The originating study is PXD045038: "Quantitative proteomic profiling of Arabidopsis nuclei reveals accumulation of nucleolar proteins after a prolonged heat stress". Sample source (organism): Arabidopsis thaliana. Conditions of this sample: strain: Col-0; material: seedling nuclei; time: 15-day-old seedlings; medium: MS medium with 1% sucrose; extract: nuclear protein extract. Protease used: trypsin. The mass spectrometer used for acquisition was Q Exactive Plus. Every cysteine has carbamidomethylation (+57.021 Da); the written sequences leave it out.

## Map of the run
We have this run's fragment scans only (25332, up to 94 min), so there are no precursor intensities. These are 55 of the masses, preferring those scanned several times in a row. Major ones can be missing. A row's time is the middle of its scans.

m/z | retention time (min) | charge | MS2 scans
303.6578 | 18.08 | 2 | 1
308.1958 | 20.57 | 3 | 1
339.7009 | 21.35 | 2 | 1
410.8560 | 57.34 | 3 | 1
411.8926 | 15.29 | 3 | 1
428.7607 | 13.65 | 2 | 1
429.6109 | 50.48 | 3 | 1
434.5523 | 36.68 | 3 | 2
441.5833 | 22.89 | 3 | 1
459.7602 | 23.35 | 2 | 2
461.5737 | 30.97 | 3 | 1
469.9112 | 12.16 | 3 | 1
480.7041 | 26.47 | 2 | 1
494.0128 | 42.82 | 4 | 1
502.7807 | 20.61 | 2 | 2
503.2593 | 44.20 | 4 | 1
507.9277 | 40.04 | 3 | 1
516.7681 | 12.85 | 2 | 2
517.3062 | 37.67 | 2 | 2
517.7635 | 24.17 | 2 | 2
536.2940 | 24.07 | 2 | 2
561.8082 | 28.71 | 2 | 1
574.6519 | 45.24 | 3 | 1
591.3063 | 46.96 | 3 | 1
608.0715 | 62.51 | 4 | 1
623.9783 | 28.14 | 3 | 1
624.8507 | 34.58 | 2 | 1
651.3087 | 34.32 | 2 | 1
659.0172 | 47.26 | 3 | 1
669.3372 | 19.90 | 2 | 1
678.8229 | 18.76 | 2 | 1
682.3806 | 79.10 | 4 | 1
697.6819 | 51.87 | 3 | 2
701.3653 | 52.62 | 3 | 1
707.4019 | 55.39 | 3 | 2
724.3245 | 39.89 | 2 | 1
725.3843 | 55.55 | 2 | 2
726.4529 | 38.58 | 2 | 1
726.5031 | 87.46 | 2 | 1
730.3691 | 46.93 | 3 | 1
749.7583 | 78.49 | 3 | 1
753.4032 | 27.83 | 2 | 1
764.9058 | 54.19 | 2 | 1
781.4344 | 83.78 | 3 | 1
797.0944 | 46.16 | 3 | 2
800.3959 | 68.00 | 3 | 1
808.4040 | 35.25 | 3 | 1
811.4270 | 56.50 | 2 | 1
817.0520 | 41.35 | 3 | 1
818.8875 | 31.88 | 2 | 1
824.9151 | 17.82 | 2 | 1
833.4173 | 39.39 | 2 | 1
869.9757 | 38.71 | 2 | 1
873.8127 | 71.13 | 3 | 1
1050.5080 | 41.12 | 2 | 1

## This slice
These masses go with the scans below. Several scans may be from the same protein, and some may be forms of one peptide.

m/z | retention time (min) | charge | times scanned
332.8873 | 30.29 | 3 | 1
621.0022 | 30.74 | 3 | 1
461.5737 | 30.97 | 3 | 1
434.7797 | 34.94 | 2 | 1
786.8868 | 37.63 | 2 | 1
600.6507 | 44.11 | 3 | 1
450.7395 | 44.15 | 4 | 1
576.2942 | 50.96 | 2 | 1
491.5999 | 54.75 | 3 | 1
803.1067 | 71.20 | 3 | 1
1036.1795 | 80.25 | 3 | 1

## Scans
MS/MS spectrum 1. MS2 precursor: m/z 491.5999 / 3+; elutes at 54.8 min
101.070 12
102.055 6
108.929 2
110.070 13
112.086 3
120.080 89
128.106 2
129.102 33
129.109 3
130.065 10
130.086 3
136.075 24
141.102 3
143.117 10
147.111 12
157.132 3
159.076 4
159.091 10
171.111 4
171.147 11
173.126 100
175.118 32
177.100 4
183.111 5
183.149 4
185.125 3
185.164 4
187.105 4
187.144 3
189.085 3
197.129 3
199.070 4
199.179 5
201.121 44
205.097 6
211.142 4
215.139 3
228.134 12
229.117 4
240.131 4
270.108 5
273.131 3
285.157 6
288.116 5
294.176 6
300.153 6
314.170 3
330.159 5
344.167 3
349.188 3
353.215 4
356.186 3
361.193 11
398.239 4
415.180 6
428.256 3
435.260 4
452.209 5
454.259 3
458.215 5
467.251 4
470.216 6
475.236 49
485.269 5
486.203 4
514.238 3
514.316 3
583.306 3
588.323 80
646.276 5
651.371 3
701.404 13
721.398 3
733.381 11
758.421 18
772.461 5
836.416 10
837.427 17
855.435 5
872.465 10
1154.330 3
Annotation:
175.118 → y1 +R
361.193 → y2 +W
475.236 → y3 +N
588.323 → y4 +I
701.404 → y5 +L
758.421 → y6 +G
872.465 → y7 +N
201.121 → b2 +TV
330.159 → b3 +E
344.167 → y2-NH3
458.215 → y3-NH3
855.435 → y7-NH3
183.111 → b2-H2O
470.216 → b5-H2O
583.306 → b6-H2O
173.126 → a2
143.117 → GL-CO internal
157.132 → AL-CO internal
159.076 → SA internal
171.111 → GL internal
185.125 → AL internal
228.134 → LN internal
229.117 → VE internal
270.108 → ESA-H2O internal
288.116 → ESA internal
356.186 → ALNG internal
102.055 → immonium E
112.086 → immonium R-NH3
159.091 → immonium W
Candidates:
  TVESALNGLINWR (prob. 99%)
Source protein: Ribosomal protein L1p/L10e family (T20N10_10, Q9LXT5)

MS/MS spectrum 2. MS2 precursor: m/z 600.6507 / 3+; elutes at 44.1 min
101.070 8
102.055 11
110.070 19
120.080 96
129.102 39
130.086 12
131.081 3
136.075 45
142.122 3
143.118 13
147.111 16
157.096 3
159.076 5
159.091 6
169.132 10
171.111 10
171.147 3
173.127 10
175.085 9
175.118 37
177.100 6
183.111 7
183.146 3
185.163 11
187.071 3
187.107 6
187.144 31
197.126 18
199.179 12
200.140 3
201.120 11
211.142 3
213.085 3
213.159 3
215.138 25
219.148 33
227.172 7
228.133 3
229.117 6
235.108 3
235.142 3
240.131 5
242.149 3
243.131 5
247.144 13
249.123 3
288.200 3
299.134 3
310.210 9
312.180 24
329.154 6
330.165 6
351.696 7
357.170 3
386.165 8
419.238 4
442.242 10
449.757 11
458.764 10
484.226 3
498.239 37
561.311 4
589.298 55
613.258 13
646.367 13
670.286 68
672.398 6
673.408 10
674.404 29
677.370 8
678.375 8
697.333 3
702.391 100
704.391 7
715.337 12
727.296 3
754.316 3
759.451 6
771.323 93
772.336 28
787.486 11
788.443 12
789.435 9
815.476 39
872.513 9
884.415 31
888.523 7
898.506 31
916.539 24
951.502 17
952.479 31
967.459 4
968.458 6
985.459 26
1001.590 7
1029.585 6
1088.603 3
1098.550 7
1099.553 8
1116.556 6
Annotation:
175.118 → y1 +R
312.180 → y2 +H
498.239 → y4 +GE
613.258 → y5 +D
670.286 → y6 +G
771.323 → y7 +T
386.165 → y7²⁺
884.415 → y8 +L
985.459 → y9 +T
1098.550 → y10 +L
329.154 → b3 +RGD
442.242 → b4 +L
589.298 → b5 +F
702.391 → b6 +L
351.696 → b6²⁺
815.476 → b7 +L
916.539 → b8 +T
458.764 → b8²⁺
1029.585 → b9 +L
754.316 → y7-NH3
967.459 → y9-H2O
968.458 → y9-NH3
484.226 → y9-H2O²⁺
898.506 → b8-H2O
449.757 → b8-H2O²⁺
561.311 → a5
888.523 → a8
131.081 → TG-CO internal
159.076 → TG internal
187.071 → GE internal
187.144 → LT-CO internal
197.126 → LT-H2O internal
199.179 → LL-CO internal
201.120 → DL-CO internal
215.138 → LT internal
227.172 → LL internal
229.117 → DL internal
102.055 → immonium E
110.070 → immonium H
120.080 → immonium F
1099.553 → y10 M+1
Candidates:
  RGDLFLLTLTGDGEHR (prob. 99%)
Source protein: Enoyl-CoA delta isomerase 2, peroxisomal (ECI2, O23299)

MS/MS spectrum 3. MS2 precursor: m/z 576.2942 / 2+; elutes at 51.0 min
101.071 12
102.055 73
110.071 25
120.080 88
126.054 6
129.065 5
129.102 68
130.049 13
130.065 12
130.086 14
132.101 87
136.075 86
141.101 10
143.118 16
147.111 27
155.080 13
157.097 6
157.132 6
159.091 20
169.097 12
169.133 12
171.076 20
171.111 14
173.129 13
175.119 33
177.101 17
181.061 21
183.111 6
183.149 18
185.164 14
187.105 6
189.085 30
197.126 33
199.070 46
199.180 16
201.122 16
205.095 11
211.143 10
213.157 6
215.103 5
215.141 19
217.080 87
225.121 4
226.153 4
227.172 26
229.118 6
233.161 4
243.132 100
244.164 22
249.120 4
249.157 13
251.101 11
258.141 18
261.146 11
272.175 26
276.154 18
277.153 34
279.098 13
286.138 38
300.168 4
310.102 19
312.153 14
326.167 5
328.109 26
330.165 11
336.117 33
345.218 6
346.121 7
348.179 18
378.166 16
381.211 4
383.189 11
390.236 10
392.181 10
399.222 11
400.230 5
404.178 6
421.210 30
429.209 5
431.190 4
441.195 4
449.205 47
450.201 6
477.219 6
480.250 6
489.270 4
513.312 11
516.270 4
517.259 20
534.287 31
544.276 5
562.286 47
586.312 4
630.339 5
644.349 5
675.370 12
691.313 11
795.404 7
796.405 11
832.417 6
Annotation:
132.101 → y1 +L
261.146 → y2 +E
348.179 → y3 +S
477.219 → y4 +E
171.111 → b2 +LG
286.138 → b3 +D
449.205 → b4 +Y
562.286 → b5 +L
675.370 → b6 +I
243.132 → y2-H2O
330.165 → y3-H2O
431.190 → b4-H2O
544.276 → b5-H2O
143.118 → a2
258.141 → a3
421.210 → a4
534.287 → a5
336.117 → GDY internal
390.236 → YLI internal
392.181 → DYL internal
102.055 → immonium E
136.075 → immonium Y
Candidates:
  LGDYLIESEL (prob. 99%)
Source protein: Profilin-1 (PRF1, Q42449)

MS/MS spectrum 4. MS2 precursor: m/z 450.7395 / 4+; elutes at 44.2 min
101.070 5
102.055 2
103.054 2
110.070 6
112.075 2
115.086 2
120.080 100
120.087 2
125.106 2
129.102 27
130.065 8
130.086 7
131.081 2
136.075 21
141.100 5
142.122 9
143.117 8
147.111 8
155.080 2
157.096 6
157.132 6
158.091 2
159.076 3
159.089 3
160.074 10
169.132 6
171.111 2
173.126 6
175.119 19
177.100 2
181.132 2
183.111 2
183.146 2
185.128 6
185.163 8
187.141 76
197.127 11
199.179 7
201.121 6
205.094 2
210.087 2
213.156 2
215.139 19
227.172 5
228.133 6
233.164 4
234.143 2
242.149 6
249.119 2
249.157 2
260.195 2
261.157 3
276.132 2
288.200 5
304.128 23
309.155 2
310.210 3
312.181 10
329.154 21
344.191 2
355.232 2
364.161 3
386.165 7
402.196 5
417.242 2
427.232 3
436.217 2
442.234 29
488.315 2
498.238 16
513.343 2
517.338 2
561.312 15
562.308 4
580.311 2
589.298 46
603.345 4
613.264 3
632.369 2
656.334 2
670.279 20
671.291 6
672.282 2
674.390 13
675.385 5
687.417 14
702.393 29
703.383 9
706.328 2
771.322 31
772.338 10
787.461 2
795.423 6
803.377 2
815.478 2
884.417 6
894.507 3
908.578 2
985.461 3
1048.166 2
Same neutral mass as scan 2, at another charge and at about the same time. Shared peaks include that scan's y2, y4, y5, y6, y7, y7²⁺, y8 and y9.
Annotation:
175.119 → y1 +R
312.181 → y2 +H
498.238 → y4 +GE
613.264 → y5 +D
205.094 → y5³⁺
670.279 → y6 +G
771.322 → y7 +T
386.165 → y7²⁺
884.417 → y8 +L
985.461 → y9 +T
329.154 → b3 +RGD
442.234 → b4 +L
589.298 → b5 +F
702.393 → b6 +L
815.478 → b7 +L
158.091 → y1-NH3
561.312 → a5
674.390 → a6
102.055 → immonium E
110.070 → immonium H
120.080 → immonium F
Candidates:
  RGDLFLLTLTGDGEHR (prob. 99%)
Source protein: Enoyl-CoA delta isomerase 2, peroxisomal (ECI2, O23299)

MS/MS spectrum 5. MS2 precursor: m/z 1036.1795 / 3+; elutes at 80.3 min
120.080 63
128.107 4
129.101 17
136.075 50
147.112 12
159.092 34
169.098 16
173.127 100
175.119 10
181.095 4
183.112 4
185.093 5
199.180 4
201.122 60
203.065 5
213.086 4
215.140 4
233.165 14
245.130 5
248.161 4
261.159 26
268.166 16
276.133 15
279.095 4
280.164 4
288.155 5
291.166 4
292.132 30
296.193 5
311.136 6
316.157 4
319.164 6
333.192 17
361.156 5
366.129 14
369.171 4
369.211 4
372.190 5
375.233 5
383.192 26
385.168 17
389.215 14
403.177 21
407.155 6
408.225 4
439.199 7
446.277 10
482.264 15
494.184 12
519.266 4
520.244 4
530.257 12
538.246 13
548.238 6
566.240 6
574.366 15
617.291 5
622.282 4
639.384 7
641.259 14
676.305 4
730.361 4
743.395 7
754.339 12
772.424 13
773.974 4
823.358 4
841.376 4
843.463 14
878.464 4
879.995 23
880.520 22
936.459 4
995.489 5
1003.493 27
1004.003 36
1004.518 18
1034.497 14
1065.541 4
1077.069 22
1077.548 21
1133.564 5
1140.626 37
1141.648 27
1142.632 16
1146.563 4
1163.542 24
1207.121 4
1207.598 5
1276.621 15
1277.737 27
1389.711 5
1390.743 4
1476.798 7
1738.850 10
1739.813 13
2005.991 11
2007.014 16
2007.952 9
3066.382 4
Annotation:
147.112 → y1 +K
333.192 → y2 +W
446.277 → y3 +L
574.366 → y4 +K
1034.497 → y8
1163.542 → y9 +E
1276.621 → y10 +I
1389.711 → y11 +L
1738.850 → y14 +DFS
2005.991 → y17 +PAV
1003.493 → y17²⁺
1133.564 → y19²⁺ +LF
1207.121 → y20²⁺ +F
201.122 → b2 +SI
288.155 → b3 +S
403.177 → b4 +D
566.240 → b5 +Y
841.376 → b7 +QF
129.101 → y1-H2O
316.157 → y2-NH3
730.361 → y12-NH3²⁺
183.112 → b2-H2O
385.168 → b4-H2O
548.238 → b5-H2O
676.305 → b6-H2O
823.358 → b7-H2O
936.459 → b8-H2O
173.127 → a2
538.246 → a5
203.065 → SD internal
233.165 → FL-CO internal
261.159 → FL internal
276.133 → QF internal
279.095 → DY internal
366.129 → SDY internal
389.215 → QFL internal
407.155 → DYQ internal
408.225 → FLF internal
494.184 → SDYQ internal
530.257 → PAVDF internal
617.291 → PAVDFS internal
120.080 → immonium F
136.075 → immonium Y
159.092 → immonium W
1004.003 → y17²⁺ M+1
Candidates:
  SISDYQFLFPAVDFSLIESEEDKLWK (prob. 99%)
Source protein: Phosphoglycerate mutase-like protein 1 (At5g64460, Q9FGF0)

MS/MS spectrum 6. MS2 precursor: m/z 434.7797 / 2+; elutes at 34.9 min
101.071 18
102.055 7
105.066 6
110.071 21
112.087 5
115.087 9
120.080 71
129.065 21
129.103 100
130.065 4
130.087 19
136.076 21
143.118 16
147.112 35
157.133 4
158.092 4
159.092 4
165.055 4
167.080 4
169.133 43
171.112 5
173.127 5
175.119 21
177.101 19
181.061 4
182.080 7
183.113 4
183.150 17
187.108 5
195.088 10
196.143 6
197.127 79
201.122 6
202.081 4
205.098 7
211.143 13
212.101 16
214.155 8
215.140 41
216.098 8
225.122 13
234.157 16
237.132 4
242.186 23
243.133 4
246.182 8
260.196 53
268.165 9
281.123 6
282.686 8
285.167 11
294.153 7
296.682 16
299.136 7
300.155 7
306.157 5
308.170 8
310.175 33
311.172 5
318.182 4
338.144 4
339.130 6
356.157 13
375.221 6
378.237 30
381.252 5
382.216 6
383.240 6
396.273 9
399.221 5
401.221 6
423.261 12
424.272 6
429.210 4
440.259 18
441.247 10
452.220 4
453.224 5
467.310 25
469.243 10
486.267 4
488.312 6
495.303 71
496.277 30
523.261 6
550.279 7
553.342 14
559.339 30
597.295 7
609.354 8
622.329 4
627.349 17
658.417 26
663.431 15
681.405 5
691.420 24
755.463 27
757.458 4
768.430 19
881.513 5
Annotation:
147.112 → y1 +K
260.196 → y2 +L
375.221 → y3 +D
488.312 → y4 +L
559.339 → y5 +A
658.417 → y6 +V
755.463 → y7 +P
378.237 → y7²⁺
211.143 → b2 +IP
381.252 → b4 +VA
609.354 → b6 +LD
129.103 → y1-H2O
130.087 → y1-NH3
242.186 → y2-H2O
183.150 → a2
Candidates:
  IPVALDLK (prob. 99%)
Source protein: Ribosomal protein L1p/L10e family (T20N10_10, Q9LXT5)

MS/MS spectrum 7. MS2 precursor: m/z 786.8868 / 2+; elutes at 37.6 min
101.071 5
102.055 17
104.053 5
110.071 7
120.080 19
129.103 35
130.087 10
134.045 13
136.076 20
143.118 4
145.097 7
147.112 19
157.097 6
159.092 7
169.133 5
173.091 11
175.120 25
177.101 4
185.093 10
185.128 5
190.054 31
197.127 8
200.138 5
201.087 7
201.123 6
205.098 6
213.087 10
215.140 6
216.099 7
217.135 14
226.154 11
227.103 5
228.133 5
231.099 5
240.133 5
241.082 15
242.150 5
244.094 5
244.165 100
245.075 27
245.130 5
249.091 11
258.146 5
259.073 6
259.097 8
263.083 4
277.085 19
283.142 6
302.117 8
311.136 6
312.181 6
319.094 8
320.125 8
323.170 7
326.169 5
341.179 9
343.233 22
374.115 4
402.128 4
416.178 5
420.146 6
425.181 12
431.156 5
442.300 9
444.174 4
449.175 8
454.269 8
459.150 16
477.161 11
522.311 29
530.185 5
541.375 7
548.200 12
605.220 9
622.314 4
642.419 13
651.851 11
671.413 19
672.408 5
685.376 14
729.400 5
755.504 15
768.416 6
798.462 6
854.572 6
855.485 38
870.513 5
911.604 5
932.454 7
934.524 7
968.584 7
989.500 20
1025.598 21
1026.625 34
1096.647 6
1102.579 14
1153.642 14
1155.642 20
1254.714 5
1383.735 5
Annotation:
175.120 → y1 +R
312.181 → y2 +H
522.311 → y4 +PL
685.376 → y5 +Y
798.462 → y6 +L
855.485 → y7 +G
968.584 → y8 +I
1025.598 → y9 +G
1096.647 → y10 +A
1153.642 → y11 +G
1254.714 → y12 +T
1383.735 → y13 +E
190.054 → b1 +(ac)-M(ox)
319.094 → b2 +E
420.146 → b3 +T
477.161 → b4 +G
548.200 → b5 +A
605.220 → b6 +G
402.128 → b3-H2O
459.150 → b4-H2O
530.185 → b5-H2O
228.133 → GIG internal
242.150 → AGI internal
102.055 → immonium E
104.053 → immonium M
110.071 → immonium H
136.076 → immonium Y
Candidates:
  (ac)-M(ox)ETGAGIGLYPLHR (prob. 90%)
Source protein: Phosphoglycerate mutase-like protein 1 (At5g64460, Q9FGF0)

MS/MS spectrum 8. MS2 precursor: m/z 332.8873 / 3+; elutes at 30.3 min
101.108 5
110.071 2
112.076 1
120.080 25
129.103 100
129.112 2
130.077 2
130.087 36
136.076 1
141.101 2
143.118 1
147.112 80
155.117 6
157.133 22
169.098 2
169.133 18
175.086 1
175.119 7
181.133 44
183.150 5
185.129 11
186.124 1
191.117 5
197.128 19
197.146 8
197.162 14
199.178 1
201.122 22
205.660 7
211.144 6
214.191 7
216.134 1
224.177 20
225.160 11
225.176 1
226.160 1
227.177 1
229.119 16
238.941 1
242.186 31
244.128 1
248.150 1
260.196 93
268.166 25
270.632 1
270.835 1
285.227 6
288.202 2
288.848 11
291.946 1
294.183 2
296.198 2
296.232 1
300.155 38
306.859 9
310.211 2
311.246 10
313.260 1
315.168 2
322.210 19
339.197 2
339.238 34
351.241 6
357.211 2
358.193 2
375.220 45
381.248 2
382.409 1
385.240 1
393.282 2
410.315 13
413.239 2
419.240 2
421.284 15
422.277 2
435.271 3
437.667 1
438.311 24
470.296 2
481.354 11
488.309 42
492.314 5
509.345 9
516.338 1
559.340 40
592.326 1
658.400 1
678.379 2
Compared with scan 6, the neutral mass is about 128.10 Da heavier. The peaks in common include that scan's y1, y2, y3, y4 and y5. Moved by the same mass: that scan's b2 to 339.238 (b3 here), b4 to 509.345 (b5 here).
Annotation:
147.112 → y1 +K
260.196 → y2 +L
375.220 → y3 +D
488.309 → y4 +L
559.340 → y5 +A
658.400 → y6 +V
242.186 → b2 +KI
339.238 → b3 +P
438.311 → b4 +V
509.345 → b5 +A
129.103 → y1-H2O
130.087 → y1-NH3
357.211 → y3-H2O
358.193 → y3-NH3
470.296 → y4-H2O
224.177 → b2-H2O
225.160 → b2-NH3
322.210 → b3-NH3
421.284 → b4-NH3
211.144 → b4-NH3²⁺
492.314 → b5-NH3
101.108 → a1
214.191 → a2
311.246 → a3
157.133 → AL-CO internal
169.133 → PV-CO internal
185.129 → AL internal
197.128 → PV internal
201.122 → LD-CO internal
229.119 → LD internal
268.166 → PVA internal
300.155 → ALD internal
310.211 → IPV internal
381.248 → IPVA internal
413.239 → ALDL internal
Candidates:
  KIPVALDLK (prob. 99%)
Source protein: Ribosomal protein L1p/L10e family (T20N10_10, Q9LXT5)

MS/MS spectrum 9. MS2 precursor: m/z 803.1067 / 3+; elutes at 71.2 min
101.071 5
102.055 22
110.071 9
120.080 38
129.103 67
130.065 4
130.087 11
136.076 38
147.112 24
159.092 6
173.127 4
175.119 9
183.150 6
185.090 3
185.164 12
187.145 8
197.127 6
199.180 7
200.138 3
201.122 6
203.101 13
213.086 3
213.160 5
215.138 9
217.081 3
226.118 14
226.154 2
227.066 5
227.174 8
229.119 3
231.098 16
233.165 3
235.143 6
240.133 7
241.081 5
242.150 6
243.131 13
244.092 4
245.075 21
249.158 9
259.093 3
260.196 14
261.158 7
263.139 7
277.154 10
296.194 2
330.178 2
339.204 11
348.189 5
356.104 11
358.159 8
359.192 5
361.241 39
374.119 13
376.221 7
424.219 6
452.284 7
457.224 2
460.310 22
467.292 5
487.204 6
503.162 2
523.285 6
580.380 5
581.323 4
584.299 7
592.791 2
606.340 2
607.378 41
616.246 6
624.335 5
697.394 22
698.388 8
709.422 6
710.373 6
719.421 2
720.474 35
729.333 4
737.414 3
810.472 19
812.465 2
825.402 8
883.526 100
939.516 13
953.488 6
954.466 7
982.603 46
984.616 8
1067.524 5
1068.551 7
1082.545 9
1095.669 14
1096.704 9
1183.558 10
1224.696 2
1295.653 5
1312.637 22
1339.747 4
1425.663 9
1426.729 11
Annotation:
147.112 → y1 +K
260.196 → y2 +L
361.241 → y3 +T
460.310 → y4 +V
607.378 → y5 +F
720.474 → y6 +L
883.526 → y7 +Y
982.603 → y8 +V
1095.669 → y9 +L
1339.747 → y11 +DE
231.098 → b2 +TE
359.192 → b3 +K
584.299 → b5 +PQ
697.394 → b6 +L
810.472 → b7 +L
939.516 → b8 +E
1068.551 → b9 +E
1312.637 → b11 +DE
129.103 → y1-H2O
130.087 → y1-NH3
213.086 → b2-H2O
203.101 → a2
173.127 → VT-CO internal
185.164 → LV-CO internal
187.145 → TL-CO internal
197.127 → TL-H2O internal
199.180 → LL-CO internal
201.122 → VT internal
213.160 → LV internal
215.138 → TL internal
217.081 → ED-CO internal
226.118 → PQ internal
226.154 → KP internal
227.066 → ED-H2O internal
227.174 → LL internal
233.165 → LF-CO internal
235.143 → VY-CO internal
241.081 → EE-H2O internal
242.150 → QL internal
243.131 → LE internal
245.075 → ED internal
249.158 → YL-CO internal
259.093 → EE internal
261.158 → LF internal
263.139 → VY internal
277.154 → YL internal
330.178 → FVT-H2O internal
339.204 → PQL internal
348.189 → FVT internal
358.159 → DEL internal
374.119 → EED internal
376.221 → LVY internal
424.219 → YLF internal
452.284 → PQLL internal
487.204 → LEED internal
503.162 → EEDE internal
710.373 → PQLLEE internal
101.071 → immonium Q
102.055 → immonium E
120.080 → immonium F
136.076 → immonium Y
Candidates:
  TEKPQLLEEDELVYLFVTLK (prob. 99%)
Source protein: Ribosomal protein L1p/L10e family (T20N10_10, Q9LXT5)

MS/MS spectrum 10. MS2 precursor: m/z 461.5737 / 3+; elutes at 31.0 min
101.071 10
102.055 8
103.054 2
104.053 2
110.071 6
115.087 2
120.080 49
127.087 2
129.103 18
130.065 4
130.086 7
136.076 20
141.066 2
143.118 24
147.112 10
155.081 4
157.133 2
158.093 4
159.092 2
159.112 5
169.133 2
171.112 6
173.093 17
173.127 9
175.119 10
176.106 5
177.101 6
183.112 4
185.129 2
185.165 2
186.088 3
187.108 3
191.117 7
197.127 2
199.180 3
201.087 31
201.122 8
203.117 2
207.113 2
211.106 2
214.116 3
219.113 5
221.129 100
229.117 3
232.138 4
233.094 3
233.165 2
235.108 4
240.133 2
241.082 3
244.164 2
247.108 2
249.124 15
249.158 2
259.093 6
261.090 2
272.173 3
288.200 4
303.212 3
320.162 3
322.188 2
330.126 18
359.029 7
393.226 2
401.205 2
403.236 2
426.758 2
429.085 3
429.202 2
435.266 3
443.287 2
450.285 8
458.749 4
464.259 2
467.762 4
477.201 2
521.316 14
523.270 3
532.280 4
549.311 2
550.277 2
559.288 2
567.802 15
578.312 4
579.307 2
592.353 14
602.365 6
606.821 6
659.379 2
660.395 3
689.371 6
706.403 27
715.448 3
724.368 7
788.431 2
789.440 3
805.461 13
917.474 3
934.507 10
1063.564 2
Annotation: none
Candidates: unknown

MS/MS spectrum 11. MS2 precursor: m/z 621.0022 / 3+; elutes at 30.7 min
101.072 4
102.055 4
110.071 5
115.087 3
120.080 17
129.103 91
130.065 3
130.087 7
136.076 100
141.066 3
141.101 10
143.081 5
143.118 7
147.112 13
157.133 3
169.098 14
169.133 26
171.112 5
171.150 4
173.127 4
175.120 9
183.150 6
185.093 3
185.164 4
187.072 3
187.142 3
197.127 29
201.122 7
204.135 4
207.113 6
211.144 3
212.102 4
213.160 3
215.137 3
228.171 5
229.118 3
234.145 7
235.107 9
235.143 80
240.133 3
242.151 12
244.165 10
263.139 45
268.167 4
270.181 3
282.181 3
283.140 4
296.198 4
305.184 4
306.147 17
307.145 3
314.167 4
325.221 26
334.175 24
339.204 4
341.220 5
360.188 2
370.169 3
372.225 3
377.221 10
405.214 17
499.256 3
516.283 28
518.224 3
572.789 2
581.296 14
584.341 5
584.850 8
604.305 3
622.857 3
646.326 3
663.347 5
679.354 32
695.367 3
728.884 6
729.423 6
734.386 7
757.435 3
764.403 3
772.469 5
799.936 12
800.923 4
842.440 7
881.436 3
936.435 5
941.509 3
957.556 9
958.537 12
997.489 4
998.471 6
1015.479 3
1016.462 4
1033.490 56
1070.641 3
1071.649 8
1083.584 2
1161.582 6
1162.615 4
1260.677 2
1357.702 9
Annotation:
147.112 → y1 +K
234.145 → y2 +S
305.184 → y3 +A
516.283 → y5 +PN
663.347 → y6 +F
734.386 → y7 +A
936.435 → y9 +SD
1033.490 → y10 +P
1161.582 → y11 +K
581.296 → y11²⁺
1260.677 → y12 +V
1357.702 → y13 +P
679.354 → y13²⁺
728.884 → y14²⁺ +V
764.403 → y15²⁺ +A
799.936 → y16²⁺ +A
263.139 → b2 +VY
334.175 → b3 +A
405.214 → b4 +A
129.103 → y1-H2O
130.087 → y1-NH3
499.256 → y5-NH3
646.326 → y6-NH3
1015.479 → y10-H2O
1016.462 → y10-NH3
572.789 → y11-NH3²⁺
235.143 → a2
115.087 → AA-CO internal
143.081 → AA internal
143.118 → AV-CO internal
169.133 → VP-CO internal
171.112 → AV internal
185.093 → PS internal
187.072 → DA internal
197.127 → VP internal
207.113 → YA-CO internal
212.102 → PN internal
228.171 → VK internal
235.107 → YA internal
242.151 → AAV internal
268.167 → AVP internal
283.140 → PNA internal
296.198 → VPV internal
325.221 → PVK internal
339.204 → AAVP internal
370.169 → PNAS internal
518.224 → PSDAF internal
120.080 → immonium F
136.076 → immonium Y
Candidates:
  VYAAVPVKPSDAFPNASK (prob. 99%)
Source protein: Elongation factor 1-beta 2 (At5g19510, Q9SCX3)

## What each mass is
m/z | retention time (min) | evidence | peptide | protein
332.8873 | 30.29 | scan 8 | KIPVALDLK | Ribosomal protein L1p/L10e family (Q9LXT5)
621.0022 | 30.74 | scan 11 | VYAAVPVKPSDAFPNASK | At5g19510
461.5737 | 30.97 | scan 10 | unknown | -
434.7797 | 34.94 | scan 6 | IPVALDLK | Ribosomal protein L1p/L10e family (Q9LXT5)
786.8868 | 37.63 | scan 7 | (ac)-M(ox)ETGAGIGLYPLHR | At5g64460
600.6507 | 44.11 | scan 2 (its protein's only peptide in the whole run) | RGDLFLLTLTGDGEHR | ECI2 (rests on one peptide)
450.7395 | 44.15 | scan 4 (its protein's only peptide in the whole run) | RGDLFLLTLTGDGEHR | ECI2 (rests on one peptide)
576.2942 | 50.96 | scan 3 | LGDYLIESEL | PRF1
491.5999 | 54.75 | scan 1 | TVESALNGLINWR | Ribosomal protein L1p/L10e family (Q9LXT5)
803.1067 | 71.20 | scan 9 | TEKPQLLEEDELVYLFVTLK | Ribosomal protein L1p/L10e family (Q9LXT5)
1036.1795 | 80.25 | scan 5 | SISDYQFLFPAVDFSLIESEEDKLWK | At5g64460

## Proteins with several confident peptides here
- Scans 1, 6, 8 and 9: 4 peptides of Ribosomal protein L1p/L10e family (T20N10_10, Q9LXT5). These scans cover residues 28-40, 46-65 and 174-182 of its 446 residues.
- Scans 5 and 7: 2 peptides of Phosphoglycerate mutase-like protein 1 (At5g64460, Q9FGF0). These scans cover residues 1-14 and 147-172 of its 282 residues.